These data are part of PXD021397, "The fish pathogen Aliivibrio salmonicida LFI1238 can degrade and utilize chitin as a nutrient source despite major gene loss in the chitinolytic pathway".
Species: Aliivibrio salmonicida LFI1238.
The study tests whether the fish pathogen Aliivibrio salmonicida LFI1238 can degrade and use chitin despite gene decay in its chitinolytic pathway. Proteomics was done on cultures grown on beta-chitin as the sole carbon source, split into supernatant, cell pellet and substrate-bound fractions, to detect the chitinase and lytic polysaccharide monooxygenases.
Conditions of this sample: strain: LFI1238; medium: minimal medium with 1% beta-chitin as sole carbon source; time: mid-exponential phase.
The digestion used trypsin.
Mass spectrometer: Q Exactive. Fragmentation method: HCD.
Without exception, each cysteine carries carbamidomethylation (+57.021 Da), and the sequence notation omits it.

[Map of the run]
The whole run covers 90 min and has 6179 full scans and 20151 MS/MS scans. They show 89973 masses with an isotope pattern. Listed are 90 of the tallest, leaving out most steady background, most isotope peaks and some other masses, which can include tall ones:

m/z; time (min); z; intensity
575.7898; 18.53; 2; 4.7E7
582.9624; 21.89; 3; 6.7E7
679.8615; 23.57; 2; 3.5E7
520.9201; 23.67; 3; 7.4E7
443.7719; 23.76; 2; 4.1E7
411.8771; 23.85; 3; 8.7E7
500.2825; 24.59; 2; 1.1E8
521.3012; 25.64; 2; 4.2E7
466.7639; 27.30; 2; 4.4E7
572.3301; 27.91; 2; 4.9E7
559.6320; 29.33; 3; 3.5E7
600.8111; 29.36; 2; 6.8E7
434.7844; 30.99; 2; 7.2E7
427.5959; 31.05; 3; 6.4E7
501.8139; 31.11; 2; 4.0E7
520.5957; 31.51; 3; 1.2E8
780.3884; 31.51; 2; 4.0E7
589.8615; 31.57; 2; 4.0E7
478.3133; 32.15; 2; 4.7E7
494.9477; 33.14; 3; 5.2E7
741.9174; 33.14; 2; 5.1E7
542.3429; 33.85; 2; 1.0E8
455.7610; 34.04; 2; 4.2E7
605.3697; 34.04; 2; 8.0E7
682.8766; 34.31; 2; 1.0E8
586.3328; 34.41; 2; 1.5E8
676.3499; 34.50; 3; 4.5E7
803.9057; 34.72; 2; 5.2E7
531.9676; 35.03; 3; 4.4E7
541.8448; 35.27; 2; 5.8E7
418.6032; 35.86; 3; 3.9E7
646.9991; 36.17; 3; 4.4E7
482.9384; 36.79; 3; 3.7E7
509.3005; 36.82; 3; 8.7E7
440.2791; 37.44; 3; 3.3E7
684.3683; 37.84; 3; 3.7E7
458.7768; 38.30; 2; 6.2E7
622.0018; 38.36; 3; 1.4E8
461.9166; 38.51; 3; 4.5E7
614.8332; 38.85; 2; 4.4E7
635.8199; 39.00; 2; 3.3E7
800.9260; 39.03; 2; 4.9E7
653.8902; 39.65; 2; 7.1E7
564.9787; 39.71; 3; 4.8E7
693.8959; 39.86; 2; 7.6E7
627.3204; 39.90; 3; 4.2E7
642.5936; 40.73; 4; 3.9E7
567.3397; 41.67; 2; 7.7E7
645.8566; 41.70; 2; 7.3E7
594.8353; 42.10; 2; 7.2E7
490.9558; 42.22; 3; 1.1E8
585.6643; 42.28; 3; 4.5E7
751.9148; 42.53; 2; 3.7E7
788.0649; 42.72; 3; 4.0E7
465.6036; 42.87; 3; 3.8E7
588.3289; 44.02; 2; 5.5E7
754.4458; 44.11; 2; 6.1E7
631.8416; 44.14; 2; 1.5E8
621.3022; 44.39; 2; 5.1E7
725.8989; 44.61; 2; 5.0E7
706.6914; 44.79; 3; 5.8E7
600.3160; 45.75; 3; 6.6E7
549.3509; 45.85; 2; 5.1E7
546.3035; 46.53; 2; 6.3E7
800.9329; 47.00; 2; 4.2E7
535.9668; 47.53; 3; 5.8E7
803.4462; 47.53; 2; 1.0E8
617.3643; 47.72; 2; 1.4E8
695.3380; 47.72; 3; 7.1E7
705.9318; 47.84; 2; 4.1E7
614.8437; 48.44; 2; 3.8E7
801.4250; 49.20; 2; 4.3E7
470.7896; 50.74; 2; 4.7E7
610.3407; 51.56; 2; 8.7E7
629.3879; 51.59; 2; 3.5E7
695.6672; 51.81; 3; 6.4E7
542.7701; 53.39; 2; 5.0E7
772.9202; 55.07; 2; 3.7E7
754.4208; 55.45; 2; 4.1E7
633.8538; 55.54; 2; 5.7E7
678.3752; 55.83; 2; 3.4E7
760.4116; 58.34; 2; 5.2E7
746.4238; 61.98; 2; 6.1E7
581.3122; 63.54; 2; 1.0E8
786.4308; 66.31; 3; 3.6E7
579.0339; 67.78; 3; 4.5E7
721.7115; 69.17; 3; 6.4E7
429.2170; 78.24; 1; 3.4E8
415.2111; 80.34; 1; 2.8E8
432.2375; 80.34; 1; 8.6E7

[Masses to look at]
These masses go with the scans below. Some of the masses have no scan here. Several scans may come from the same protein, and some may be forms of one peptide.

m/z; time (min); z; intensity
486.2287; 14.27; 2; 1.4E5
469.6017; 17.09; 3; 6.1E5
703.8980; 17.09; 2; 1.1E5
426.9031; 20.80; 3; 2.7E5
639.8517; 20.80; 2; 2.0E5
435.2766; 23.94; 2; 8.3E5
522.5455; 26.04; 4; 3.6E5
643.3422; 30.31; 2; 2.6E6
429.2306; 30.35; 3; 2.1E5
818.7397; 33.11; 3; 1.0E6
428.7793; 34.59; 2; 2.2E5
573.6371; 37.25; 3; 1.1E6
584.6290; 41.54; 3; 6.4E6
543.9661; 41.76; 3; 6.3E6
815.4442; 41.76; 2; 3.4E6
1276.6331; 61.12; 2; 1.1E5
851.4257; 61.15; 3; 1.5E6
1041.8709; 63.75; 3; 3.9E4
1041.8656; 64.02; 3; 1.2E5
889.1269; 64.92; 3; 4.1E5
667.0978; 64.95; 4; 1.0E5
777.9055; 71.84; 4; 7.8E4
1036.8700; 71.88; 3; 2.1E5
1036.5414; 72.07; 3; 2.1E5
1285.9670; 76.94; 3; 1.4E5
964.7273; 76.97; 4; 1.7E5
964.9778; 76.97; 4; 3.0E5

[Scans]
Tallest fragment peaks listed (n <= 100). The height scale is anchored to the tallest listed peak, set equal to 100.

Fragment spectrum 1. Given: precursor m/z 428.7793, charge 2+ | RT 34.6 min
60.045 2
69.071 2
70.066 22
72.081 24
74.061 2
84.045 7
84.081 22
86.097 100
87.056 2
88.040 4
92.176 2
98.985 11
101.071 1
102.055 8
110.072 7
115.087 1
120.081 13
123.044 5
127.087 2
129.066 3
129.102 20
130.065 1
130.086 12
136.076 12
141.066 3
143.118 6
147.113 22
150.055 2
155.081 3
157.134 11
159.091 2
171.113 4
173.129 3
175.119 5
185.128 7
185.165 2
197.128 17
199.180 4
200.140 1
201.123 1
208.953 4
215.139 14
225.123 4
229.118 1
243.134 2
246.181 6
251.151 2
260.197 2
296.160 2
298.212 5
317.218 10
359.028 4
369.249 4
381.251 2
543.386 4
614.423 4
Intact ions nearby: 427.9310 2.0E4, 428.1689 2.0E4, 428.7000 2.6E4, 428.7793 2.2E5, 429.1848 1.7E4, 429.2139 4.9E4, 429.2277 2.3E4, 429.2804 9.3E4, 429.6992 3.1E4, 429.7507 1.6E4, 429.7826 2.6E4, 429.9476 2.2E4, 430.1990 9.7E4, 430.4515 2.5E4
Ranked matches:
1. ELALLAVK (98%)
Explained peaks:
m/z 86.097: imm(L/I)
m/z 72.081: imm(V)
m/z 84.081: imm(K-NH3)
m/z 147.113: y1
m/z 129.102: y1-H2O
m/z 215.139: a2
m/z 130.086: y1-NH3
m/z 157.134: int LA-CO
m/z 317.218: y3
m/z 102.055: a1
m/z 185.128: int LA
m/z 84.045: imm(E-H2O)
m/z 246.181: y2
m/z 143.118: int AV-CO
m/z 298.212: int LAL
m/z 369.249: int ALLA
m/z 225.123: b2-H2O
m/z 614.423: y6
m/z 543.386: y5
m/z 171.113: int AV
m/z 296.160: b3-H2O
m/z 243.134: b2

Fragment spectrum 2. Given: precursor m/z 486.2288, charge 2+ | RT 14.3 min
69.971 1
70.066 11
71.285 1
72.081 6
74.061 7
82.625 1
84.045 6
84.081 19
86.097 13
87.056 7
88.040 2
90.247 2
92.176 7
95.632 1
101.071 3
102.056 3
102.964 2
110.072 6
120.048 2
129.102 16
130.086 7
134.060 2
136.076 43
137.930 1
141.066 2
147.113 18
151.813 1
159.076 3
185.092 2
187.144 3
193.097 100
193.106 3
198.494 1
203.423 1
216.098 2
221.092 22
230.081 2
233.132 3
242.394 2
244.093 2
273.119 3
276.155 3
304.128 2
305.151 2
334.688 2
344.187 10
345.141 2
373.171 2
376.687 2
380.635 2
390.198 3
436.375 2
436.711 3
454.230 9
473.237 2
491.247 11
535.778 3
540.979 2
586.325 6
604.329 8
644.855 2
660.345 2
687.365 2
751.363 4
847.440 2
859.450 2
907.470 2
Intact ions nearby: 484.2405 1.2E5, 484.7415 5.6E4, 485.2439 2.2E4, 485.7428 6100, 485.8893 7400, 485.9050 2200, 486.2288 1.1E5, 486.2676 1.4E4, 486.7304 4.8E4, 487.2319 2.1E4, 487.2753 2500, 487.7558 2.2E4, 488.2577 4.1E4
Ranked matches:
1. GYM(+15.99)LTNEK (99%)
Explained peaks:
m/z 193.097: a2
m/z 136.076: imm(Y)
m/z 221.092: b2
m/z 84.081: imm(K-NH3)
m/z 147.113: y1
m/z 129.102: y1-H2O
m/z 86.097: imm(L/I)
m/z 491.247: y4
m/z 454.230: parent-CH4SO 2+
m/z 604.329: y5
m/z 130.086: y1-NH3
m/z 74.061: imm(T)
m/z 87.056: imm(N)
m/z 586.325: y5-H2O
m/z 84.045: imm(E-H2O)
m/z 751.363: y6
m/z 276.155: y2
m/z 390.198: y3
m/z 102.056: imm(E)
m/z 216.098: int TN
m/z 687.365: y6-CH4SO
m/z 473.237: y4-H2O
m/z 345.141: int TNE
m/z 304.128: b3-CH4SO
m/z 244.093: int NE
m/z 373.171: y3-NH3

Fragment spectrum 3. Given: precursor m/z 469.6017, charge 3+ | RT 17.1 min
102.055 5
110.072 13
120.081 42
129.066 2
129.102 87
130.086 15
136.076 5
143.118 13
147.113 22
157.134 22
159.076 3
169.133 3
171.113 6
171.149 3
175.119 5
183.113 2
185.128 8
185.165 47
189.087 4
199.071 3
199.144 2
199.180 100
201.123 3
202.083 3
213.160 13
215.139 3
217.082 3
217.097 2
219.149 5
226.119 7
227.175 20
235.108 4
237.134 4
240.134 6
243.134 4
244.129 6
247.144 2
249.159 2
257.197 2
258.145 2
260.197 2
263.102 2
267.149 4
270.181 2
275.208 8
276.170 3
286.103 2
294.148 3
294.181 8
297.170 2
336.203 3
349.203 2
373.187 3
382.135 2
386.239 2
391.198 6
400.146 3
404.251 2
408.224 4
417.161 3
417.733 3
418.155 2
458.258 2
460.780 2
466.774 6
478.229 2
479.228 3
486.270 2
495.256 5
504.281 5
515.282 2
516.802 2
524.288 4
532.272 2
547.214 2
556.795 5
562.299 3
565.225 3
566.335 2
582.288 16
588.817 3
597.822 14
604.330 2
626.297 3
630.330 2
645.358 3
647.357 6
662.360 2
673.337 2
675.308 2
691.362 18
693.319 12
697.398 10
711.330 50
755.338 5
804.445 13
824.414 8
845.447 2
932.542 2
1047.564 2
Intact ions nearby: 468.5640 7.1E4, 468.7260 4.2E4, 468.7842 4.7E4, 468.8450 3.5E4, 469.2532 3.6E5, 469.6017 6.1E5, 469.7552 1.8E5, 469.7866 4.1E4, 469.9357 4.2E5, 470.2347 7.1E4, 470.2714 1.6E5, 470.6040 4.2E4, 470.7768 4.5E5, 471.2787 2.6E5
Ranked matches:
1. IVFDKISAEEKK (99%)
Explained peaks:
m/z 129.102: y1-H2O
m/z 185.165: a2
m/z 120.081: imm(F)
m/z 147.113: y1
m/z 691.362: y6
m/z 130.086: y1-NH3
m/z 597.822: y10 2+
m/z 213.160: b2
m/z 804.445: y7
m/z 275.208: y2
m/z 466.774: y8 2+
m/z 391.198: int FDK
m/z 647.357: y11 2+
m/z 504.281: int FDKI
m/z 102.055: imm(E)
m/z 524.288: y9 2+
m/z 267.149: y4 2+
m/z 588.817: y10-H2O 2+
m/z 417.161: int SAEE
m/z 458.258: y8-NH3 2+
m/z 604.330: y5
m/z 932.542: y8
m/z 404.251: y3
m/z 386.239: y3-H2O
m/z 515.282: y4-H2O
m/z 257.197: y2-H2O
m/z 258.145: y4-H2O 2+
m/z 1047.564: y9

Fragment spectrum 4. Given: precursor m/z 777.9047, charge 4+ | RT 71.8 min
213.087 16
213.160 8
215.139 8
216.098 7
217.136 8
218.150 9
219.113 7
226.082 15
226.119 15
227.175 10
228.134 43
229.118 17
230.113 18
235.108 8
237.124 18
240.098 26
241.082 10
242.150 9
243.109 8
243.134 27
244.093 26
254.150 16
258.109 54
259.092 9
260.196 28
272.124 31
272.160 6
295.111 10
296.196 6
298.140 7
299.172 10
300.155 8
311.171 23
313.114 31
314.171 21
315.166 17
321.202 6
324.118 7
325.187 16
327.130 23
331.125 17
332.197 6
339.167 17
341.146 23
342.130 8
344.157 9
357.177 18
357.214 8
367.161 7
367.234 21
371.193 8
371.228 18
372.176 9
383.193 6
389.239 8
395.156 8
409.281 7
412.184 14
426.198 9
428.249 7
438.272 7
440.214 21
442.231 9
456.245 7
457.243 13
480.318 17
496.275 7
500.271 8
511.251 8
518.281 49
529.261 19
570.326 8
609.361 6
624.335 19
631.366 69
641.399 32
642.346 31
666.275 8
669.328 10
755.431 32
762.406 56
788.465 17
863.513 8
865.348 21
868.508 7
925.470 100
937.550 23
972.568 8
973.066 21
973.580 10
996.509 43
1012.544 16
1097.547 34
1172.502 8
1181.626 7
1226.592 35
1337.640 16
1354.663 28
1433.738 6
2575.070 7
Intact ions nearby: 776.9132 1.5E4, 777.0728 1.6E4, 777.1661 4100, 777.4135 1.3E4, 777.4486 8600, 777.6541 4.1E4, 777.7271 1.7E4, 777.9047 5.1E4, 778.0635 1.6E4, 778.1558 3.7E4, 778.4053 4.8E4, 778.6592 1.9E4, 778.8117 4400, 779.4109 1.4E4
Ranked matches:
1. ALEQSILLTQNINESVQETAYMIEELK at M+1 (95%)
Explained peaks:
m/z 925.470: y7
m/z 631.366: y5
m/z 762.406: y6
m/z 518.281: y4
m/z 996.509: y8
m/z 1226.592: y10
m/z 1097.547: y9
m/z 755.431: b7
m/z 642.346: b6
m/z 313.114: int NES-H2O
m/z 1354.663: y11
m/z 260.196: y2
m/z 314.171: b3
m/z 624.335: b6-H2O
m/z 529.261: b5
m/z 371.228: y3-H2O
m/z 357.177: int INE
m/z 315.166: int SVQ
m/z 339.167: int INE-H2O
m/z 331.125: int NES
m/z 1337.640: y11-NH3
m/z 457.243: int LTQN
m/z 344.157: int TQN
m/z 372.176: int IEE
m/z 442.231: b4
m/z 371.193: int LEQ
m/z 511.251: b5-H2O
m/z 500.271: y4-H2O
m/z 389.239: y3
m/z 868.508: b8

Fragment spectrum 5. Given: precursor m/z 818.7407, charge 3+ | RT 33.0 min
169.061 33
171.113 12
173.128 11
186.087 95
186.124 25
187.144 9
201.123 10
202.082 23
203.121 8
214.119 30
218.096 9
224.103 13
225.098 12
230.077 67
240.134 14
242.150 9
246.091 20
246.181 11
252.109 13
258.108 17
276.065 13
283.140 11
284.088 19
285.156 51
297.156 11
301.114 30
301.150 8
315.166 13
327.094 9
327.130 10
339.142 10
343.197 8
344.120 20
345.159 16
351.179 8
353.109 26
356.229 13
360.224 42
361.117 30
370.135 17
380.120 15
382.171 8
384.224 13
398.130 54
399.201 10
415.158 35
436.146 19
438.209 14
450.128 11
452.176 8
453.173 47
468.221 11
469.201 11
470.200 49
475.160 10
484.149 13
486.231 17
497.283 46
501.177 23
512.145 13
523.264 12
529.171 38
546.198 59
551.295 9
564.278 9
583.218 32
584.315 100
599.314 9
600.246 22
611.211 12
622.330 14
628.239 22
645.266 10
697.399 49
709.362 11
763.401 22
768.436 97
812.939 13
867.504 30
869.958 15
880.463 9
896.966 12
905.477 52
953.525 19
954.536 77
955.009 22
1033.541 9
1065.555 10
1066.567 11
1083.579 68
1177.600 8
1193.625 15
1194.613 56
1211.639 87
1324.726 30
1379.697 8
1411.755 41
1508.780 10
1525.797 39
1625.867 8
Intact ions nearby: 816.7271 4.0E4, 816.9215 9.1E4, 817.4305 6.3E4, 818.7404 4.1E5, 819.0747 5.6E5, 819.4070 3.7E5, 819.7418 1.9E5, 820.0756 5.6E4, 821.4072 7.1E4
Ranked matches:
1. ANDNMVANVNSIQESVALSHNVK (99%)
Explained peaks:
m/z 584.315: y5
m/z 768.436: y7
m/z 186.087: b2
m/z 1211.639: y11
m/z 954.536: y9
m/z 1083.579: y10
m/z 230.077: int ND
m/z 546.198: b5
m/z 1194.613: y11-NH3
m/z 398.130: b4-NH3
m/z 905.477: y17 2+
m/z 285.156: int VAN
m/z 697.399: y6
m/z 497.283: y4
m/z 360.224: y3
m/z 1411.755: y13
m/z 1525.797: y14
m/z 529.171: b5-NH3
m/z 415.158: b4
m/z 169.061: b2-NH3
m/z 867.504: y8
m/z 301.114: b3
m/z 214.119: int NV
m/z 361.117: int DNM
m/z 1324.726: y12
m/z 186.124: int NV-CO
m/z 202.082: int NS
m/z 955.009: y18 2+
m/z 763.401: y14 2+
m/z 628.239: b6-NH3
m/z 246.091: int NM
m/z 344.120: int NDN
m/z 284.088: b3-NH3
m/z 258.108: int QE
m/z 345.159: int NMV
m/z 869.958: y16 2+
m/z 1193.625: y11-H2O
m/z 438.209: int SHNV
m/z 384.224: int VANV
m/z 252.109: int HN
m/z 315.166: int NSI
m/z 812.939: y15 2+
m/z 225.098: int SH
m/z 171.113: int VA
m/z 896.966: y17-NH3 2+
m/z 297.156: int NSI-H2O
m/z 283.140: int VNS-H2O
m/z 173.128: int SI-CO
m/z 246.181: y2
m/z 645.266: b6
m/z 475.160: int NDNM
m/z 339.142: int SHN
m/z 1508.780: y14-NH3
m/z 399.201: int ANVN
m/z 201.123: int SI
m/z 242.150: int IQ
m/z 218.096: int NM-CO
m/z 301.150: int VNS
m/z 351.179: int HNV
m/z 343.197: y3-NH3

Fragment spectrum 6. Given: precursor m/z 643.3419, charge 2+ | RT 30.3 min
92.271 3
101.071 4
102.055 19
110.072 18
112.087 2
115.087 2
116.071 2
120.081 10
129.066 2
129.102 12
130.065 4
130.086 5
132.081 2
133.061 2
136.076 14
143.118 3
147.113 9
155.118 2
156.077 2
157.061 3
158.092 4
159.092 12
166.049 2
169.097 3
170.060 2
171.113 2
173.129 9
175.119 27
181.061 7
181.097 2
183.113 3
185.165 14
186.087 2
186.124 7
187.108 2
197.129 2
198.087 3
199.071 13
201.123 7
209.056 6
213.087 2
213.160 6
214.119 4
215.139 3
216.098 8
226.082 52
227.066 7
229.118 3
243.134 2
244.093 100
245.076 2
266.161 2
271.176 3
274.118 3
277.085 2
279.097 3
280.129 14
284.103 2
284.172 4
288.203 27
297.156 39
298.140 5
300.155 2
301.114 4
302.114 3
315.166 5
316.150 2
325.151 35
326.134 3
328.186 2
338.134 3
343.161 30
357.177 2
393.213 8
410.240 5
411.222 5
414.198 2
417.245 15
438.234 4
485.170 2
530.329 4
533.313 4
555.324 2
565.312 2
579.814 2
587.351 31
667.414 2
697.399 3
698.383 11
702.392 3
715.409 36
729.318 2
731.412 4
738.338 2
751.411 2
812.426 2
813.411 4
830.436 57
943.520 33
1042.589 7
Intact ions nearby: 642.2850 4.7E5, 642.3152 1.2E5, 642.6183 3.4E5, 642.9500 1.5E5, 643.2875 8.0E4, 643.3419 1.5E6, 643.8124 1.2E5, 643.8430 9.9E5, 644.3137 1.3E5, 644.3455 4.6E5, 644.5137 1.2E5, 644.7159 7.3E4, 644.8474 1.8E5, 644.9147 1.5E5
Ranked matches:
1. ENVIDQGIEIR (99%)
Explained peaks:
m/z 244.093: b2
m/z 830.436: y7
m/z 226.082: b2-H2O
m/z 715.409: y6
m/z 325.151: b3-H2O
m/z 943.520: y8
m/z 587.351: y5
m/z 343.161: b3
m/z 175.119: y1
m/z 288.203: y2
m/z 102.055: a1
m/z 417.245: y3
m/z 185.165: int VI-CO
m/z 698.383: y6-NH3
m/z 216.098: a2
m/z 201.123: int ID-CO
m/z 227.066: b2-NH3
m/z 186.124: int NV-CO
m/z 1042.589: y9
m/z 213.160: int VI
m/z 315.166: a3
m/z 438.234: b4-H2O
m/z 214.119: int NV
m/z 158.092: y1-NH3
m/z 101.071: imm(Q)
m/z 530.329: y4
m/z 301.114: int DQG
m/z 813.411: y7-NH3
m/z 697.399: y6-H2O
m/z 229.118: int ID
m/z 326.134: b3-NH3
m/z 143.118: int GI-CO
m/z 271.176: y2-NH3
m/z 215.139: int IE-CO
m/z 812.426: y7-H2O
m/z 414.198: int IDQG
m/z 171.113: int GI
m/z 738.338: b7-H2O
m/z 243.134: int IE
m/z 328.186: int VID
m/z 186.087: int QG
m/z 357.177: int IDQ
m/z 112.087: imm(R-NH3)
m/z 300.155: int GIE

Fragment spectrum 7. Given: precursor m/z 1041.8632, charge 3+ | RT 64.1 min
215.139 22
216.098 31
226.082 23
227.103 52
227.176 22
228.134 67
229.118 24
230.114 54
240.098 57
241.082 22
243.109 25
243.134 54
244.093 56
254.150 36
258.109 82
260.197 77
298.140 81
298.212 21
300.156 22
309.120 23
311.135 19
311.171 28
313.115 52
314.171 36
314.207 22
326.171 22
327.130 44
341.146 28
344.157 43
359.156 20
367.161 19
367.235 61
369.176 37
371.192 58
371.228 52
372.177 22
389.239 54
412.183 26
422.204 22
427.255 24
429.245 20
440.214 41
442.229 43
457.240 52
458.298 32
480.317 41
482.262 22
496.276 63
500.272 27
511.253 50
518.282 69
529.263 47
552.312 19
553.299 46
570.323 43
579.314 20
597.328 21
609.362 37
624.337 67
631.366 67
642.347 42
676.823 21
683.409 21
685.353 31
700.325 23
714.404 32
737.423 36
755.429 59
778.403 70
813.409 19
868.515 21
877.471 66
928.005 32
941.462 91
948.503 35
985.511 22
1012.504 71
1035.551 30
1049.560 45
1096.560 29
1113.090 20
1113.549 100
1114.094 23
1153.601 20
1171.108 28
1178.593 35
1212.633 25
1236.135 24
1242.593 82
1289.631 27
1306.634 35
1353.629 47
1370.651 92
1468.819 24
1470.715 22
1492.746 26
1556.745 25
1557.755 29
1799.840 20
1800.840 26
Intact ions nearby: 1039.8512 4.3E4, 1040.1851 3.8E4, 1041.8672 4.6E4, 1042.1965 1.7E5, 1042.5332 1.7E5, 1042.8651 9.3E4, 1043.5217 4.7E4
Ranked matches:
1. ALEQSILLTQNINESVQETAYM(+15.99)IEELK (99%)
Explained peaks:
m/z 1113.549: y9
m/z 1370.651: y11
m/z 941.462: y7
m/z 1242.593: y10
m/z 260.197: y2
m/z 1012.504: y8
m/z 778.403: y6
m/z 518.282: y4
m/z 624.337: b6-H2O
m/z 631.366: y5
m/z 877.471: y7-CH4SO
m/z 755.429: b7
m/z 371.192: int LEQ
m/z 389.239: y3
m/z 371.228: y3-H2O
m/z 457.240: int LTQN
m/z 511.253: b5-H2O
m/z 1353.629: y11-NH3
m/z 529.263: b5
m/z 442.229: b4
m/z 344.157: int TQN
m/z 642.347: b6
m/z 314.171: b3
m/z 737.423: b7-H2O
m/z 1178.593: y10-CH4SO
m/z 948.503: y8-CH4SO
m/z 714.404: y6-CH4SO
m/z 1557.755: y13 iso1
m/z 341.146: int QET-H2O
m/z 500.272: y4-H2O
m/z 1492.746: y13-CH4SO
m/z 1800.840: y15 iso1
m/z 1556.745: y13
m/z 372.177: int IEE
m/z 314.207: int SIL
m/z 676.823: y11-H2O 2+
m/z 868.515: b8
m/z 359.156: int QET
m/z 1799.840: y15

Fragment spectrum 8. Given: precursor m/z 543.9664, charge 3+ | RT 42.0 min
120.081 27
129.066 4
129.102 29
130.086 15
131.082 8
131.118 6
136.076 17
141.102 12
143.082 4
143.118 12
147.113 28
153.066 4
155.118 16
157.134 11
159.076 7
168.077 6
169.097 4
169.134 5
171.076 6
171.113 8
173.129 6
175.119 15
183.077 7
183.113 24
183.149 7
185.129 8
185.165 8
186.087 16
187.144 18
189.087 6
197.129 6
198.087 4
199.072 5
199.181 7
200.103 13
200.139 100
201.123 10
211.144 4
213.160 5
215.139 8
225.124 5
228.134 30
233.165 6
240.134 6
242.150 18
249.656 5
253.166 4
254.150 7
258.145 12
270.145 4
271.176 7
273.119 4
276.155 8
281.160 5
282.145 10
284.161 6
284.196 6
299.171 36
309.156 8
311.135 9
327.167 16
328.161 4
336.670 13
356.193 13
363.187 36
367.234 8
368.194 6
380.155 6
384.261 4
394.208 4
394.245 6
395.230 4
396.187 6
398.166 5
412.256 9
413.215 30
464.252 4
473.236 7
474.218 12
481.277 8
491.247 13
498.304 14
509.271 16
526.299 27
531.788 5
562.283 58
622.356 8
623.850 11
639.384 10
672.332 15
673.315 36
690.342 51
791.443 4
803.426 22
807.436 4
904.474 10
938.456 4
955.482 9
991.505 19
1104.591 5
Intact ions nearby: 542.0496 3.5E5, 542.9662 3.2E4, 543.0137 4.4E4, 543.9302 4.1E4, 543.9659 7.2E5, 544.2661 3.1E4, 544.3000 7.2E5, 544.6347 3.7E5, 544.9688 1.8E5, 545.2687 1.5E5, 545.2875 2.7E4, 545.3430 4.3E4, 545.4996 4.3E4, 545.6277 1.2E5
Ranked matches:
1. NIQGIISTLQAQSEK (99%)
Explained peaks:
m/z 200.139: a2
m/z 562.283: y5
m/z 690.342: y6
m/z 673.315: y6-NH3
m/z 299.171: int IQG
m/z 363.187: y3
m/z 413.215: b4
m/z 228.134: b2
m/z 129.102: y1-H2O
m/z 147.113: y1
m/z 526.299: b5
m/z 183.113: int IS-H2O
m/z 803.426: y7
m/z 991.505: y9
m/z 242.150: int IQ
m/z 187.144: int TL-CO
m/z 509.271: b5-NH3
m/z 186.087: int QG
m/z 130.086: y1-NH3
m/z 672.332: y6-H2O
m/z 498.304: a5
m/z 336.670: y6-H2O 2+
m/z 356.193: b3
m/z 491.247: y4
m/z 200.103: int QA
m/z 143.118: int GI-CO
m/z 474.218: y4-NH3
m/z 258.145: y2-H2O
m/z 904.474: y8
m/z 639.384: b6
m/z 201.123: int IS
m/z 412.256: int IQGI
m/z 171.113: int GI
m/z 215.139: int TL
m/z 622.356: b6-NH3
m/z 276.155: y2
m/z 473.236: y4-H2O
m/z 189.087: int ST
m/z 284.196: int GII
m/z 171.076: int ST-H2O
m/z 197.129: int TL-H2O
m/z 173.129: int IS-CO
m/z 396.187: b4-NH3
m/z 1104.591: y10
m/z 328.161: int QAQ

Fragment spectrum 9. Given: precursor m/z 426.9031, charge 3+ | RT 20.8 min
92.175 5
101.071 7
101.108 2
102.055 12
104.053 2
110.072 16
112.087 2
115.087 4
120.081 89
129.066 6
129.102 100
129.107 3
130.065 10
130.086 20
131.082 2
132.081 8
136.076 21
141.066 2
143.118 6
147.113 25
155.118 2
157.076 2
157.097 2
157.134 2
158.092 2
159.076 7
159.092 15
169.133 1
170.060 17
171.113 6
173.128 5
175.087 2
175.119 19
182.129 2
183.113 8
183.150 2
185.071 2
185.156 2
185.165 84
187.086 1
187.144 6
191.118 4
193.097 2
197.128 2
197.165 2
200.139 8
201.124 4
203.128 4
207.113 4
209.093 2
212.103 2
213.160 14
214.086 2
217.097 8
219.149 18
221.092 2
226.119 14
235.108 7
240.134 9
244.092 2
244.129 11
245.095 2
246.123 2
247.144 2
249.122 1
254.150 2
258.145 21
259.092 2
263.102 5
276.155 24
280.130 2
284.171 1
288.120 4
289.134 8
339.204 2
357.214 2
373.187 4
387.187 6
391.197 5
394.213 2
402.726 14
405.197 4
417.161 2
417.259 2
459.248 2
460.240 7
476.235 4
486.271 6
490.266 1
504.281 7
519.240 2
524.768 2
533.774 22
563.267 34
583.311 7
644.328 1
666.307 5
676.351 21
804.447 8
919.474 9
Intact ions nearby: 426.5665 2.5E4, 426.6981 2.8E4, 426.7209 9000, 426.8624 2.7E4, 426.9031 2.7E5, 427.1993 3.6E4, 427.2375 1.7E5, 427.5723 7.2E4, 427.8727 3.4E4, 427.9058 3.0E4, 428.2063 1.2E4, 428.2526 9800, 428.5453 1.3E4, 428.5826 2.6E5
Relative to scan 3, the neutral mass is about 128.10 Da lighter. Recurring here: that scan's b2 and y1. Shifted by that mass: that scan's y3 to 276.155 (y2 here), y5 to 476.235 (y4 here), y6 to 563.267 (y5 here), y7 to 676.351 (y6 here), y8 to 804.447 (y7 here).
Ranked matches:
1. IVFDKISAEEK (99%)
Explained peaks:
m/z 129.102: y1-H2O
m/z 120.081: imm(F)
m/z 185.165: a2
m/z 563.267: y5
m/z 147.113: y1
m/z 276.155: y2
m/z 533.774: y9 2+
m/z 258.145: y2-H2O
m/z 676.351: y6
m/z 130.086: y1-NH3
m/z 219.149: int VF-CO
m/z 213.160: b2
m/z 402.726: y7 2+
m/z 102.055: imm(E)
m/z 244.129: int DK
m/z 919.474: y8
m/z 183.113: int IS-H2O
m/z 804.447: y7
m/z 460.240: y8 2+
m/z 159.076: int SA
m/z 235.108: int FD-CO
m/z 583.311: y10 2+
m/z 504.281: int FDKI
m/z 387.187: y3-H2O
m/z 263.102: int FD
m/z 173.128: int IS-CO
m/z 391.197: int FDK
m/z 476.235: y4
m/z 201.124: int IS
m/z 405.197: y3
m/z 288.120: int SAE
m/z 141.066: int SA-H2O
m/z 259.092: int EE
m/z 247.144: int VF
m/z 394.213: y7-NH3 2+
m/z 101.108: imm(K)
m/z 417.161: int SAEE
m/z 357.214: int DKI
m/z 524.768: y9-H2O 2+
m/z 131.082: int SA-CO
m/z 490.266: int VFDK

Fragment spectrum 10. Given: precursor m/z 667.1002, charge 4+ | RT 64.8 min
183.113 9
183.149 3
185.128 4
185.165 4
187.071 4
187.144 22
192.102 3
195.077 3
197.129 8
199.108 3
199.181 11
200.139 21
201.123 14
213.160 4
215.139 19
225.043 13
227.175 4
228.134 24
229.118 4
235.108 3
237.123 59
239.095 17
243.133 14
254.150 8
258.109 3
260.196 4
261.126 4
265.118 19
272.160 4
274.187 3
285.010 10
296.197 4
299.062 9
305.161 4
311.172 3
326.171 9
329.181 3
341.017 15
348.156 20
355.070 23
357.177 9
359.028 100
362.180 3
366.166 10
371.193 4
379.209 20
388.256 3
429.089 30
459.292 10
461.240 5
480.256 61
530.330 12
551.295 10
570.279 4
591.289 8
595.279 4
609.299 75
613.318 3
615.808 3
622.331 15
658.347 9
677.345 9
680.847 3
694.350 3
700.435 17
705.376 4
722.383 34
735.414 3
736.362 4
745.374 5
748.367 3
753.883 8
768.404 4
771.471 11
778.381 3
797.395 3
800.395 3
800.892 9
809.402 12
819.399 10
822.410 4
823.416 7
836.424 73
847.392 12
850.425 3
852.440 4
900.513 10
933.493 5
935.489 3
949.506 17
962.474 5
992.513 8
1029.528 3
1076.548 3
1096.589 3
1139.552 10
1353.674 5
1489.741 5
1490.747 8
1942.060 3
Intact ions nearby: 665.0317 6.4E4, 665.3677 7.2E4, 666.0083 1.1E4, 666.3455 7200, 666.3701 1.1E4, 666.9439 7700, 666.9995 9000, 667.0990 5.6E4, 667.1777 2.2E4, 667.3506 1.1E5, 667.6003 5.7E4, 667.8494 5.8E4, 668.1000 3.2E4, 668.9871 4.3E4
Ranked matches:
1. TYTIM(+15.99)GLVQHSLEQVINIETGFR (99%)
Explained peaks:
m/z 609.299: y5
m/z 836.424: y7
m/z 480.256: y4
m/z 237.123: a2
m/z 722.383: y6
m/z 228.134: int VQ
m/z 187.144: int TI-CO
m/z 200.139: int VQ-CO
m/z 379.209: y3
m/z 348.156: b3-H2O
m/z 215.139: int TI
m/z 265.118: b2
m/z 949.506: y8
m/z 201.123: int SL
m/z 243.133: int LE
m/z 809.402: b14 2+
m/z 819.399: y7-NH3
m/z 366.166: b3
m/z 357.177: int EQV
m/z 800.892: b14-NH3 2+
m/z 183.113: int SL-H2O
m/z 197.129: int TI-H2O
m/z 591.289: y5-H2O
m/z 1490.747: b13 iso1
m/z 745.374: b13 2+
m/z 461.240: b4-H2O
m/z 1489.741: b13
m/z 371.193: int LEQ
m/z 736.362: b13-H2O 2+
m/z 213.160: int LV
m/z 185.165: int LV-CO
m/z 305.161: y2-NH3
m/z 261.126: int IM(+15.99)
m/z 258.109: int EQ
m/z 800.395: b14-H2O 2+
m/z 935.489: y16 2+
m/z 362.180: y3-NH3
m/z 680.847: b12 2+
m/z 850.425: b15-NH3 2+
m/z 778.381: b7-H2O

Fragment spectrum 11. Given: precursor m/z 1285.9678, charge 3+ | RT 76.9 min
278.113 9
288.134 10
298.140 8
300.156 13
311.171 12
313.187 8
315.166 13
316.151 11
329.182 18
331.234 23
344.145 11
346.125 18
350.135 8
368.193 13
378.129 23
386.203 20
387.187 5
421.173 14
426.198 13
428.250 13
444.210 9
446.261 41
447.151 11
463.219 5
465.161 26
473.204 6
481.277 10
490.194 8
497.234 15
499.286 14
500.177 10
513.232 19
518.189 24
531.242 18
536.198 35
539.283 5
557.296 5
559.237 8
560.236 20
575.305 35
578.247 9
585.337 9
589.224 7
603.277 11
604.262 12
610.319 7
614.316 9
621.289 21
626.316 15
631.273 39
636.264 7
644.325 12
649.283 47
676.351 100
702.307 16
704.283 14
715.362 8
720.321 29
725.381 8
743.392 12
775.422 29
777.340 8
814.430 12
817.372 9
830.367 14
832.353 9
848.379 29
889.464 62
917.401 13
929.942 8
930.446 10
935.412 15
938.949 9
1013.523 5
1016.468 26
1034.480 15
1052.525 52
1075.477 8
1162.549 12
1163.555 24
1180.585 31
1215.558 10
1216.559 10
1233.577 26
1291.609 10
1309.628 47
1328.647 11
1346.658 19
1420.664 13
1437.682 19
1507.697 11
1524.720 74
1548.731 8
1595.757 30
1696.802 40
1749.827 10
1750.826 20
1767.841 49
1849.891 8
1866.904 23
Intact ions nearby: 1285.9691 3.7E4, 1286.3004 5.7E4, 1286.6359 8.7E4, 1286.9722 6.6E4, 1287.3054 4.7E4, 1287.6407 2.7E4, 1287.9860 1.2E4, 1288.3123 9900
Ranked matches:
1. ASFDDIAQSVQAISDINTLVATASQEQYNVTEDIAK (99%)
Explained peaks:
m/z 676.351: y6
m/z 1524.720: y13
m/z 889.464: y8
m/z 1052.525: y9
m/z 1767.841: y16
m/z 1309.628: y11
m/z 649.283: b6
m/z 446.261: y4
m/z 1696.802: y15
m/z 631.273: b6-H2O
m/z 575.305: y5
m/z 536.198: b5
m/z 1180.585: y10
m/z 1595.757: y14
m/z 848.379: b8
m/z 720.321: b7
m/z 775.422: y7
m/z 1233.577: b12
m/z 465.161: int SFDD
m/z 1016.468: b10-H2O
m/z 1163.555: y10-NH3
m/z 518.189: b5-H2O
m/z 1866.904: y17
m/z 331.234: y3
m/z 378.129: int FDD
m/z 621.289: a6
m/z 386.203: int AQSV
m/z 1750.826: y16-NH3
m/z 1437.682: y12
m/z 1346.658: b13
m/z 346.125: int TED
m/z 329.182: int INT
m/z 702.307: b7-H2O
m/z 935.412: b9
m/z 1034.480: b10
m/z 421.173: b4
m/z 830.367: b8-H2O
m/z 315.166: int QSV
m/z 300.156: int DIA
m/z 917.401: b9-H2O
m/z 1420.664: y12-NH3
m/z 428.250: y4-H2O
m/z 311.171: int INT-H2O
m/z 1162.549: b11
m/z 344.145: int DDI
m/z 1507.697: y13-NH3
m/z 316.151: int ISD
m/z 1328.647: b13-H2O
m/z 1749.827: y16-H2O
m/z 1216.559: b12-NH3
m/z 1291.609: y11-H2O
m/z 288.134: b3-H2O
m/z 1215.558: b12-H2O
m/z 444.210: int DINT
m/z 278.113: int YN
m/z 350.135: int SFD
m/z 313.187: int IAQ
m/z 298.140: int ISD-H2O
m/z 1849.891: y17-NH3
m/z 1548.731: b15
m/z 387.187: int AISD
m/z 557.296: y5-H2O

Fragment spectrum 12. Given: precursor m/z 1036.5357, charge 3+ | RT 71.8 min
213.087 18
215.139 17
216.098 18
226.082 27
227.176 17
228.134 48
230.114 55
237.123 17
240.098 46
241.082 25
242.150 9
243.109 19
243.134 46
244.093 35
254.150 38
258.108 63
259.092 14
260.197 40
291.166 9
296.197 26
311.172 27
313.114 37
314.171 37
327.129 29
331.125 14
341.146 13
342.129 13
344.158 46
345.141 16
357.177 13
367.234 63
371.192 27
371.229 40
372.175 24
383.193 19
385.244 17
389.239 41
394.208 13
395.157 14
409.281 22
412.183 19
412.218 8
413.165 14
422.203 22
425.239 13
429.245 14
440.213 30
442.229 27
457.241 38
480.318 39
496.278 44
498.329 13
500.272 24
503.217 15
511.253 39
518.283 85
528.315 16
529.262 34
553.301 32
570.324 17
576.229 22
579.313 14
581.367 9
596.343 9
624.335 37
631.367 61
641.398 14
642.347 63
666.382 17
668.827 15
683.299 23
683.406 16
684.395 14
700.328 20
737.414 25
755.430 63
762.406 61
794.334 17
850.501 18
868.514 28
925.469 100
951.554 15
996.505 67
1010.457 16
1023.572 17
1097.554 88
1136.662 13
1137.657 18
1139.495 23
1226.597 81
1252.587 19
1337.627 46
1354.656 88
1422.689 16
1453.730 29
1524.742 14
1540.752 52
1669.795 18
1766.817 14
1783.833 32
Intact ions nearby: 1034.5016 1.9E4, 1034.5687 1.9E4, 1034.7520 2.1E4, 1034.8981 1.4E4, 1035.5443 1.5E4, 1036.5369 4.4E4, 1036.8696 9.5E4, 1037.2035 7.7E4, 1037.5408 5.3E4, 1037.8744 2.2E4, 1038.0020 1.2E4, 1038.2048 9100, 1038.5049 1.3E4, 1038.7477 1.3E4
Relative to scan 7, the neutral mass is about 15.98 Da lighter. Recurring here: that scan's b5, b6, b7, b8, y2, y3, y4 and y5. Shifted by that mass: scan 7's y6 to 762.406, y7 to 925.469, y8 to 996.505, y9 to 1097.554, y10 to 1226.597.
Ranked matches:
1. ALEQSILLTQNINESVQETAYMIEELK (99%)
Explained peaks:
m/z 925.469: y7
m/z 1097.554: y9
m/z 1354.656: y11
m/z 518.283: y4
m/z 1226.597: y10
m/z 996.505: y8
m/z 642.347: b6
m/z 755.430: b7
m/z 258.108: int EQ
m/z 631.367: y5
m/z 762.406: y6
m/z 230.114: int TQ
m/z 1540.752: y13
m/z 228.134: int NI
m/z 243.134: int LE
m/z 240.098: int EQ-H2O
m/z 344.158: int TQN
m/z 1337.627: y11-NH3
m/z 389.239: y3
m/z 260.197: y2
m/z 371.229: y3-H2O
m/z 511.253: b5-H2O
m/z 457.241: int LTQN
m/z 624.335: b6-H2O
m/z 314.171: b3
m/z 313.114: int NES-H2O
m/z 244.093: int NE
m/z 529.262: b5
m/z 1783.833: y15
m/z 1453.730: y12
m/z 327.129: int EQS-H2O
m/z 868.514: b8
m/z 226.082: int NE-H2O
m/z 442.229: b4
m/z 371.192: int LEQ
m/z 241.082: int EE-H2O
m/z 737.414: b7-H2O
m/z 372.175: int IEE
m/z 500.272: y4-H2O
m/z 243.109: int QN
m/z 1669.795: y14
m/z 850.501: b8-H2O
m/z 216.098: int QS
m/z 215.139: int LT
m/z 227.176: int IL
m/z 345.141: int EQS
m/z 503.217: int MIEE
m/z 668.827: y11-H2O 2+
m/z 951.554: b9-H2O
m/z 1766.817: y15-NH3
m/z 259.092: int EE
m/z 331.125: int NES
m/z 357.177: int INE

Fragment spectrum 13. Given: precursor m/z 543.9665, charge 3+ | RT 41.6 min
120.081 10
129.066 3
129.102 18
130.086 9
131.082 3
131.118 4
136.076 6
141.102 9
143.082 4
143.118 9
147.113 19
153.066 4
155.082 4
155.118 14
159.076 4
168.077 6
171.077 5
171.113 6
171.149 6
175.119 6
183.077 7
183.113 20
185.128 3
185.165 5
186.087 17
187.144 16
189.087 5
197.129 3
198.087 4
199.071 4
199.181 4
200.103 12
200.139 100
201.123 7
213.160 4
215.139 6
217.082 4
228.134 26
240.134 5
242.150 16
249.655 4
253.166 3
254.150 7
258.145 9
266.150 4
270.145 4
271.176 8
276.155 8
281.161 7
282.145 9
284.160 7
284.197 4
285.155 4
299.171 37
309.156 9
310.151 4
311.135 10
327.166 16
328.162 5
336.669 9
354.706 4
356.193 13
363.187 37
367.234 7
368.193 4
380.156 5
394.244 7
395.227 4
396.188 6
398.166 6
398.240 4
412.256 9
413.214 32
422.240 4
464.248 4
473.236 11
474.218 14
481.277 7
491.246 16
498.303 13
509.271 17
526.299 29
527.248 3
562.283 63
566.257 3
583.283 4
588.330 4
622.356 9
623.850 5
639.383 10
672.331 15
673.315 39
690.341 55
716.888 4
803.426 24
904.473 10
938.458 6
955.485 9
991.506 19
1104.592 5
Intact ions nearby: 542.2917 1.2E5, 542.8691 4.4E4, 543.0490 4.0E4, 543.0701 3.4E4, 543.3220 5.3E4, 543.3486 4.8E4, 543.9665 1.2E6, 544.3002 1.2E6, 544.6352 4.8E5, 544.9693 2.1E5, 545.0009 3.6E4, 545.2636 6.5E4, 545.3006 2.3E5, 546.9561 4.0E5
The same precursor as scan 8 and at about the same time. Shared peaks include scan 8's y3, y4, y5, y6, y7, y8, y9 and y10.
Ranked matches:
1. NIQGIISTLQAQSEK (99%)
Explained peaks:
m/z 200.139: a2
m/z 562.283: y5
m/z 690.341: y6
m/z 673.315: y6-NH3
m/z 363.187: y3
m/z 299.171: int IQG
m/z 413.214: b4
m/z 526.299: b5
m/z 228.134: b2
m/z 803.426: y7
m/z 183.113: int IS-H2O
m/z 147.113: y1
m/z 991.506: y9
m/z 129.102: y1-H2O
m/z 509.271: b5-NH3
m/z 186.087: int QG
m/z 242.150: int IQ
m/z 187.144: int TL-CO
m/z 491.246: y4
m/z 672.331: y6-H2O
m/z 474.218: y4-NH3
m/z 498.303: a5
m/z 356.193: b3
m/z 200.103: int QA
m/z 473.236: y4-H2O
m/z 904.473: y8
m/z 639.383: b6
m/z 336.669: y6-H2O 2+
m/z 130.086: y1-NH3
m/z 258.145: y2-H2O
m/z 622.356: b6-NH3
m/z 143.118: int GI-CO
m/z 412.256: int IQGI
m/z 276.155: y2
m/z 201.123: int IS
m/z 215.139: int TL
m/z 396.188: b4-NH3
m/z 171.113: int GI
m/z 328.162: int QAQ
m/z 189.087: int ST
m/z 171.077: int ST-H2O
m/z 1104.592: y10
m/z 199.071: int SE-H2O
m/z 284.197: int GII
m/z 217.082: int SE
m/z 197.129: int TL-H2O

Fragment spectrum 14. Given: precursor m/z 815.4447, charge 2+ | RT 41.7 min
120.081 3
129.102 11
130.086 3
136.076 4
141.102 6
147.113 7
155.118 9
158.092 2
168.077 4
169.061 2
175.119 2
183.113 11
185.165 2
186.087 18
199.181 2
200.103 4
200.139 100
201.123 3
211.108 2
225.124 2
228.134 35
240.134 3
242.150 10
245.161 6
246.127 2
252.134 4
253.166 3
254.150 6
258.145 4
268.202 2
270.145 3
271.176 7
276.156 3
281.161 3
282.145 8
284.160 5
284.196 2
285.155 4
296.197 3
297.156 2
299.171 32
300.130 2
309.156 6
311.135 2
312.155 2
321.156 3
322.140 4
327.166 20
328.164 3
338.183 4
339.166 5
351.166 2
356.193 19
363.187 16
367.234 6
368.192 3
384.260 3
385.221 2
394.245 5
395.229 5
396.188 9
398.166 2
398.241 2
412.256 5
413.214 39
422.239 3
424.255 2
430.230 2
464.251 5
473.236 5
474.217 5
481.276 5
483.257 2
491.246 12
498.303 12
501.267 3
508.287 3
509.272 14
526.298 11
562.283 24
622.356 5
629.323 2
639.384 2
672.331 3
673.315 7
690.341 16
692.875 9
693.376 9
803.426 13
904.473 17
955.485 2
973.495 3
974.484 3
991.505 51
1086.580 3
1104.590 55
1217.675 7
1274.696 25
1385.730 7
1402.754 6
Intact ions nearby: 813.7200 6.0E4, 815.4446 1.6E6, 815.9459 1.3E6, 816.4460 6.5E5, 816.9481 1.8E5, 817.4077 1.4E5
The same neutral mass as scan 8, in a different charge state and at about the same time. Shared peaks include that scan's y3, y4, y5, y6, y7, y8, y9 and y10.
Ranked matches:
1. NIQGIISTLQAQSEK (99%)
Explained peaks:
m/z 200.139: a2
m/z 1104.590: y10
m/z 991.505: y9
m/z 413.214: b4
m/z 228.134: b2
m/z 299.171: int IQG
m/z 1274.696: y12
m/z 562.283: y5
m/z 356.193: b3
m/z 186.087: int QG
m/z 904.473: y8
m/z 363.187: y3
m/z 690.341: y6
m/z 509.272: b5-NH3
m/z 803.426: y7
m/z 498.303: a5
m/z 491.246: y4
m/z 526.298: b5
m/z 183.113: int IS-H2O
m/z 129.102: y1-H2O
m/z 242.150: int IQ
m/z 396.188: b4-NH3
m/z 693.376: y13-H2O 2+ iso1
m/z 692.875: y13-H2O 2+
m/z 147.113: y1
m/z 1217.675: y11
m/z 1385.730: y13-NH3
m/z 673.315: y6-NH3
m/z 1402.754: y13
m/z 622.356: b6-NH3
m/z 473.236: y4-H2O
m/z 474.217: y4-NH3
m/z 412.256: int IQGI
m/z 339.166: b3-NH3
m/z 338.183: b3-H2O
m/z 200.103: int QA
m/z 258.145: y2-H2O
m/z 276.156: y2
m/z 130.086: y1-NH3
m/z 973.495: y9-H2O
m/z 672.331: y6-H2O
m/z 508.287: b5-H2O
m/z 201.123: int IS
m/z 1086.580: y10-H2O
m/z 328.164: int QAQ
m/z 974.484: y9-NH3
m/z 284.196: int GII
m/z 639.384: b6
m/z 430.230: int STLQ
m/z 158.092: int QG-CO
m/z 211.108: b2-NH3
m/z 385.221: a4

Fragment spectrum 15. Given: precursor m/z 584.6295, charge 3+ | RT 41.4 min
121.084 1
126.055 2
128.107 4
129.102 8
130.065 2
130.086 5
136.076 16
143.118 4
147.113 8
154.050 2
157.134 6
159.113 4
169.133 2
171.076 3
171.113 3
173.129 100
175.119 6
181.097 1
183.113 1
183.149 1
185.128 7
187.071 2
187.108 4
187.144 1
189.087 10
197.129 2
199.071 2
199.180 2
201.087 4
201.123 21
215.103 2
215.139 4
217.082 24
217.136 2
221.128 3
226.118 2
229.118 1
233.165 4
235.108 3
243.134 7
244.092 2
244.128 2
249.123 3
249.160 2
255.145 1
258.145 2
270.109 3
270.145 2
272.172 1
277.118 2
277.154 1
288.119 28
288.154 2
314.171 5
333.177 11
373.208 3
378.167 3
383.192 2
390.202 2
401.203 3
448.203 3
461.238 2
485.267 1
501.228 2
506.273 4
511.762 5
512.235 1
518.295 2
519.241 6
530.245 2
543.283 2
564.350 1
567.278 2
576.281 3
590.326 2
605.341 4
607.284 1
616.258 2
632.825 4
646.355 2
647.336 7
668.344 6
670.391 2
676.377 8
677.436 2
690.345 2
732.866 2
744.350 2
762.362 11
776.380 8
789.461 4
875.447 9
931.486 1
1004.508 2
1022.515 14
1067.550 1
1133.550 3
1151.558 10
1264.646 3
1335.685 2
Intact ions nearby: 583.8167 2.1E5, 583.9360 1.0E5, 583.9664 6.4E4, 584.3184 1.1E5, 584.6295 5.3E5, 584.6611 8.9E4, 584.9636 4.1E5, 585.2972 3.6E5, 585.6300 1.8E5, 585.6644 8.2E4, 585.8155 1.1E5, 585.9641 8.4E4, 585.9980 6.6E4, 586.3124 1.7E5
Ranked matches:
1. SLSEALEFIDKADGEK (99%)
Explained peaks:
m/z 173.129: a2
m/z 288.119: int SEA
m/z 217.082: int SE
m/z 201.123: b2
m/z 1022.515: y9
m/z 762.362: y7
m/z 333.177: y3
m/z 189.087: int SE-CO
m/z 1151.558: y10
m/z 875.447: y8
m/z 147.113: y1
m/z 129.102: y1-H2O
m/z 776.380: y14 2+
m/z 647.336: y6
m/z 243.134: int LE
m/z 185.128: int AL
m/z 157.134: int AL-CO
m/z 668.344: y12 2+
m/z 519.241: y5
m/z 314.171: int EAL
m/z 511.762: y9 2+
m/z 130.086: y1-NH3
m/z 201.087: int EA
m/z 632.825: y11 2+
m/z 215.139: int LE-CO
m/z 576.281: y10 2+
m/z 401.203: int LSEA
m/z 448.203: y4
m/z 249.123: int EF-CO
m/z 270.109: int SEA-H2O
m/z 1133.550: y10-H2O
m/z 1264.646: y11
m/z 567.278: y10-H2O 2+
m/z 277.118: int EF
m/z 270.145: b3-H2O
m/z 744.350: y7-H2O
m/z 244.128: int DK
m/z 258.145: y2-H2O
m/z 288.154: b3
m/z 390.202: int LEF
m/z 1004.508: y9-H2O
m/z 244.092: int ADG
m/z 199.071: int SE-H2O
m/z 187.071: int AD
m/z 732.866: y13 2+
m/z 1335.685: y12
m/z 461.238: int ALEF
m/z 501.228: y5-H2O
m/z 229.118: int ID
m/z 183.113: b2-H2O
Probably co-isolated: VDYLAVSFPR, charge 2, m/z 583.82; its peaks: y1 175.119, b2 215.103, y2 272.172, b3 378.167, y4 506.273, y5 605.341, y6 676.377, y7 789.461, y9 1067.550

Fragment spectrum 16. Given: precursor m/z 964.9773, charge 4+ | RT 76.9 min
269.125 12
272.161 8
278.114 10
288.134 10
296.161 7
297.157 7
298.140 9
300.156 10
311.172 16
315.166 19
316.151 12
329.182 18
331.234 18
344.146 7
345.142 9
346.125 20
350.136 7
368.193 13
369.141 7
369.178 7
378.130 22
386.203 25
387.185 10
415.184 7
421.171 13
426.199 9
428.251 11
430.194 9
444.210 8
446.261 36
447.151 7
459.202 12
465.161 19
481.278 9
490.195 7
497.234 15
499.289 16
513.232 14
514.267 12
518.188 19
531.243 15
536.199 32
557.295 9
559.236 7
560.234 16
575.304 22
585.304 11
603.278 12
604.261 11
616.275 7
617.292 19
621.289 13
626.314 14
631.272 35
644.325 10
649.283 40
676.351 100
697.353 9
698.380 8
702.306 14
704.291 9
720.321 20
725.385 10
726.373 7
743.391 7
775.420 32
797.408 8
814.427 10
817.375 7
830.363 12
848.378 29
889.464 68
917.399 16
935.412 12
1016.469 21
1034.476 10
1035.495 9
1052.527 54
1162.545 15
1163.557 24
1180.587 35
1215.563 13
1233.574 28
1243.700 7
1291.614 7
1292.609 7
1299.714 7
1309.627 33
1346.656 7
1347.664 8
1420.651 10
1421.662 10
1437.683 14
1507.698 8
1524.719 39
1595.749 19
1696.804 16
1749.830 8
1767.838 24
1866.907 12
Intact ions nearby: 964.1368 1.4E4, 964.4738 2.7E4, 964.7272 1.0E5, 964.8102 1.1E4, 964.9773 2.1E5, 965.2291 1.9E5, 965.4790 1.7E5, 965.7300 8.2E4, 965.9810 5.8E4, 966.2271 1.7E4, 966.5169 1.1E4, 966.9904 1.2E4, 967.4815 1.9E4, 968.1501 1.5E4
Ranked matches:
1. ASFDDIAQSVQAISDINTLVATASQEQYNVTEDIAK at M+1 (95%)
Explained peaks:
m/z 676.351: y6
m/z 889.464: y8
m/z 1052.527: y9
m/z 649.283: b6
m/z 1524.719: y13
m/z 446.261: y4
m/z 1180.587: y10
m/z 631.272: b6-H2O
m/z 1309.627: y11
m/z 536.199: b5
m/z 775.420: y7
m/z 848.378: b8
m/z 1233.574: b12
m/z 386.203: int AQSV
m/z 1163.557: y10-NH3
m/z 1767.838: y16
m/z 378.130: int FDD
m/z 575.304: y5
m/z 1016.469: b10-H2O
m/z 346.125: int TED
m/z 720.321: b7
m/z 1595.749: y14
m/z 315.166: int QSV
m/z 465.161: int SFDD
m/z 518.188: b5-H2O
m/z 329.182: int INT
m/z 331.234: y3
m/z 1696.804: y15
m/z 917.399: b9-H2O
m/z 311.172: int INT-H2O
m/z 1162.545: b11
m/z 702.306: b7-H2O
m/z 1437.683: y12
m/z 1215.563: b12-H2O
m/z 421.171: b4
m/z 621.289: a6
m/z 935.412: b9
m/z 1866.907: y17
m/z 316.151: int ISD
m/z 830.363: b8-H2O
m/z 428.251: y4-H2O
m/z 1034.476: b10
m/z 387.185: int AISD
m/z 1421.662: y12-NH3 iso1
m/z 300.156: int DIA
m/z 1420.651: y12-NH3
m/z 288.134: b3-H2O
m/z 278.114: int YN
m/z 557.295: y5-H2O
m/z 1035.495: y9-NH3
m/z 298.140: int ISD-H2O
m/z 345.142: int SQE
m/z 430.194: int SDIN
m/z 444.210: int DINT
m/z 272.161: int AIS
m/z 1507.698: y13-NH3
m/z 1749.830: y16-H2O
m/z 1347.664: b13 iso1
m/z 1292.609: y11-NH3
m/z 350.136: int SFD
m/z 1291.614: y11-H2O
m/z 415.184: int DDIA
m/z 344.146: int DDI
m/z 297.157: int QSV-H2O
m/z 1346.656: b13

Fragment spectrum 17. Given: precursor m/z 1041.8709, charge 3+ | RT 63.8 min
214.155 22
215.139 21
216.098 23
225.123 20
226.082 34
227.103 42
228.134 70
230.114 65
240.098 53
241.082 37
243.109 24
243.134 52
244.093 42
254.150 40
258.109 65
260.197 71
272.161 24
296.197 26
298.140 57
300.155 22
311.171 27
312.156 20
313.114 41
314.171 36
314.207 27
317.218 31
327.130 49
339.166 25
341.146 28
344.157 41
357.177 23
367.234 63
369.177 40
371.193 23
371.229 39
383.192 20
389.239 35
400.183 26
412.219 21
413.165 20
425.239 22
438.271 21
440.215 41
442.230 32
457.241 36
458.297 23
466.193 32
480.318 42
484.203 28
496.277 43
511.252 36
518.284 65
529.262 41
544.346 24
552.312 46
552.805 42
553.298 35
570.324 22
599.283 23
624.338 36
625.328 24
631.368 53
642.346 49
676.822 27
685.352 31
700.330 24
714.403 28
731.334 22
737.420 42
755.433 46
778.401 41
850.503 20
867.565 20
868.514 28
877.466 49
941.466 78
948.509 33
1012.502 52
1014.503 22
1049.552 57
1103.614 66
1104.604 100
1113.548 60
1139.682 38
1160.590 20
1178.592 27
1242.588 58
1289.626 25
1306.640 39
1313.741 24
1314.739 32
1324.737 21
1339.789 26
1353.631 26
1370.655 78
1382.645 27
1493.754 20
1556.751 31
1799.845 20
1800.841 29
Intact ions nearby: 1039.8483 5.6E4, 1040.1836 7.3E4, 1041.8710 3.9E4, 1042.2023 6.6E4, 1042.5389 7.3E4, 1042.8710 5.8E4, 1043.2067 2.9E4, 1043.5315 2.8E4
Same precursor as scan 7 and at about the same time. Shared peaks include scan 7's y6, y7, y8, y9, y10, y11, y13 and y15.
Ranked matches:
1. ALEQSILLTQNINESVQETAYM(+15.99)IEELK (90%)
Explained peaks:
m/z 1370.655: y11
m/z 941.466: y7
m/z 260.197: y2
m/z 518.284: y4
m/z 1113.548: y9
m/z 1242.588: y10
m/z 1049.552: y9-CH4SO
m/z 631.368: y5
m/z 1012.502: y8
m/z 877.466: y7-CH4SO
m/z 642.346: b6
m/z 755.433: b7
m/z 737.420: b7-H2O
m/z 778.401: y6
m/z 344.157: int TQN
m/z 529.262: b5
m/z 371.229: y3-H2O
m/z 624.338: b6-H2O
m/z 457.241: int LTQN
m/z 314.171: b3
m/z 511.252: b5-H2O
m/z 389.239: y3
m/z 948.509: y8-CH4SO
m/z 442.230: b4
m/z 1556.751: y13
m/z 1800.841: y15 iso1
m/z 714.403: y6-CH4SO
m/z 868.514: b8
m/z 676.822: y11-H2O 2+
m/z 314.207: int SIL
m/z 1178.592: y10-CH4SO
m/z 1353.631: y11-NH3
m/z 296.197: int SIL-H2O
m/z 339.166: int INE-H2O
m/z 371.193: int LEQ
m/z 357.177: int INE
m/z 1324.737: b12
m/z 1799.845: y15
m/z 850.503: b8-H2O

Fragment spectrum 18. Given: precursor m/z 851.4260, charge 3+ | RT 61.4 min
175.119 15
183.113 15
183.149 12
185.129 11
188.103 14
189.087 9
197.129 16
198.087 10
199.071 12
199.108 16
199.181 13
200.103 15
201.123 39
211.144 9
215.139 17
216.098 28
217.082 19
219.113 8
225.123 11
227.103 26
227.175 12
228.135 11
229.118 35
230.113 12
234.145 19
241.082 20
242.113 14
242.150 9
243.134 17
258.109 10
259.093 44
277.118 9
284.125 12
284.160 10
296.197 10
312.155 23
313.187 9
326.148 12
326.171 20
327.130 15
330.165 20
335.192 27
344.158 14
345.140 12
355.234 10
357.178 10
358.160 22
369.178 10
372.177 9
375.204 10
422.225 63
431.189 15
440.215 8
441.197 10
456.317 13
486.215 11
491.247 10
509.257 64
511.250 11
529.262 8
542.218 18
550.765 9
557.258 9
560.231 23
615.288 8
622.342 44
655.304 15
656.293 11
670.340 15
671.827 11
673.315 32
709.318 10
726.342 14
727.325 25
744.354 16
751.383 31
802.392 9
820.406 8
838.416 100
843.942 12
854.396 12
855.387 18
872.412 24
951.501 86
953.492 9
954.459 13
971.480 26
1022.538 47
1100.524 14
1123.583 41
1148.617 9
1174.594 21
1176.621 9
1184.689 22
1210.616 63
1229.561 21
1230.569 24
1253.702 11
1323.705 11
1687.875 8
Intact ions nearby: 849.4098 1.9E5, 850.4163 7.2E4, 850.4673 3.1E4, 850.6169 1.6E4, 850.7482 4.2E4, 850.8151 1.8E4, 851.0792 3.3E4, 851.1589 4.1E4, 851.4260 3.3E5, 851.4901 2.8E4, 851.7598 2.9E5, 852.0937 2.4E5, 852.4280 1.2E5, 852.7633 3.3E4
Ranked matches:
1. NTQSELAQVEEISTAISELSSTSK (99%)
Explained peaks:
m/z 838.416: y8
m/z 951.501: y9
m/z 509.257: y5
m/z 422.225: y4
m/z 1210.616: y12
m/z 1022.538: y10
m/z 259.093: int EE
m/z 622.342: y6
m/z 1123.583: y11
m/z 201.123: int IS
m/z 229.118: int VE
m/z 673.315: b6
m/z 751.383: y7
m/z 216.098: b2
m/z 335.192: y3
m/z 971.480: b9
m/z 727.325: b7-NH3
m/z 872.412: b8
m/z 1230.569: b11 iso1
m/z 560.231: b5
m/z 312.155: int SEL-H2O
m/z 358.160: int VEE
m/z 1229.561: b11
m/z 330.165: int SEL
m/z 241.082: int EE-H2O
m/z 234.145: y2
m/z 217.082: int SE
m/z 855.387: b8-NH3
m/z 542.218: b5-H2O
m/z 215.139: int EL-CO
m/z 243.134: int EL
m/z 744.354: b7
m/z 327.130: b3-NH3
m/z 183.113: int IS-H2O
m/z 200.103: int AQ
m/z 655.304: b6-H2O
m/z 431.189: b4
m/z 344.158: b3
m/z 726.342: b7-H2O
m/z 188.103: a2
m/z 1100.524: b10
m/z 954.459: b9-NH3
m/z 854.396: b8-H2O
m/z 326.148: b3-H2O
m/z 345.140: int QSE
m/z 230.113: int TQ
m/z 199.071: b2-NH3
m/z 225.123: int EL-H2O
m/z 228.135: int QV
m/z 1323.705: y13
m/z 185.129: int LA
m/z 656.293: b6-NH3
m/z 491.247: y5-H2O
m/z 198.087: b2-H2O
m/z 357.178: int QVE
m/z 189.087: int ST
m/z 313.187: int LAQ
m/z 372.177: int EEI
m/z 820.406: y8-H2O

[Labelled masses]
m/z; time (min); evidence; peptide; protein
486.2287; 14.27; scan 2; GYM(+15.99)LTNEK; Methyl-accepting chemotaxis protein (B6EQF2)
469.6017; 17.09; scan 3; IVFDKISAEEKK; Methyl-accepting chemotaxis protein (B6EQF2)
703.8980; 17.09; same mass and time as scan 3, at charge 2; IVFDKISAEEKK; Methyl-accepting chemotaxis protein (B6EQF2)
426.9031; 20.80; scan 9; IVFDKISAEEK; Methyl-accepting chemotaxis protein (B6EQF2)
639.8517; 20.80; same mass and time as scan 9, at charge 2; IVFDKISAEEK; Methyl-accepting chemotaxis protein (B6EQF2)
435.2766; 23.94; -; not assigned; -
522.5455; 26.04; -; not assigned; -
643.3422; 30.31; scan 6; ENVIDQGIEIR; Methyl-accepting chemotaxis protein (B6EQF2)
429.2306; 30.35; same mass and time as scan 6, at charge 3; ENVIDQGIEIR; Methyl-accepting chemotaxis protein (B6EQF2)
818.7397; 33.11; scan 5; ANDNMVANVNSIQESVALSHNVK; Methyl-accepting chemotaxis protein (B6EQF2)
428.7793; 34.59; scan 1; ELALLAVK; Methyl-accepting chemotaxis protein (B6EQF2)
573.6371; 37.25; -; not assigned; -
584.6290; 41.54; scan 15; SLSEALEFIDKADGEK; Methyl-accepting chemotaxis protein (B6EQF2)
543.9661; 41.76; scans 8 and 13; NIQGIISTLQAQSEK; Methyl-accepting chemotaxis protein (B6EQF2)
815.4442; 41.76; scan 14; NIQGIISTLQAQSEK; Methyl-accepting chemotaxis protein (B6EQF2)
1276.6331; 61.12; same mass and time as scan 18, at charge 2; NTQSELAQVEEISTAISELSSTSK; Methyl-accepting chemotaxis protein (B6EQF2)
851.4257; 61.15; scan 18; NTQSELAQVEEISTAISELSSTSK; Methyl-accepting chemotaxis protein (B6EQF2)
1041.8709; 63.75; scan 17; ALEQSILLTQNINESVQETAYM(+15.99)IEELK; Methyl-accepting chemotaxis protein (B6EQF2)
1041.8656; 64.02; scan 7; ALEQSILLTQNINESVQETAYM(+15.99)IEELK; Methyl-accepting chemotaxis protein (B6EQF2)
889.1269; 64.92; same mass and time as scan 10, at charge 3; TYTIM(+15.99)GLVQHSLEQVINIETGFR; Methyl-accepting chemotaxis protein (B6EQF2)
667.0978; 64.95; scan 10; TYTIM(+15.99)GLVQHSLEQVINIETGFR; Methyl-accepting chemotaxis protein (B6EQF2)
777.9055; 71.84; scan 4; ALEQSILLTQNINESVQETAYMIEELK at M+1; Methyl-accepting chemotaxis protein (B6EQF2)
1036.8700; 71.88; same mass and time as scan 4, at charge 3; ALEQSILLTQNINESVQETAYMIEELK at M+1; Methyl-accepting chemotaxis protein (B6EQF2)
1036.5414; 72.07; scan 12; ALEQSILLTQNINESVQETAYMIEELK; Methyl-accepting chemotaxis protein (B6EQF2)
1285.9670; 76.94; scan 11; ASFDDIAQSVQAISDINTLVATASQEQYNVTEDIAK; Methyl-accepting chemotaxis protein (B6EQF2)
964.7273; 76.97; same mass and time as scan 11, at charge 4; ASFDDIAQSVQAISDINTLVATASQEQYNVTEDIAK; Methyl-accepting chemotaxis protein (B6EQF2)
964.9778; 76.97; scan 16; ASFDDIAQSVQAISDINTLVATASQEQYNVTEDIAK at M+1; Methyl-accepting chemotaxis protein (B6EQF2)

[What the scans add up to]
- Scans 1, 2, 3, 4, 5, 6, 7, 8, 9, 10, 11, 12, 13, 14, 15, 16, 17 and 18: 12 peptides of Methyl-accepting chemotaxis protein (VSAL_II0170, B6EQF2). These scans cover residues 48-78, 126-136, 140-155, 162-173, 291-314, 340-366, 427-500 and 525-532 of its 543 residues.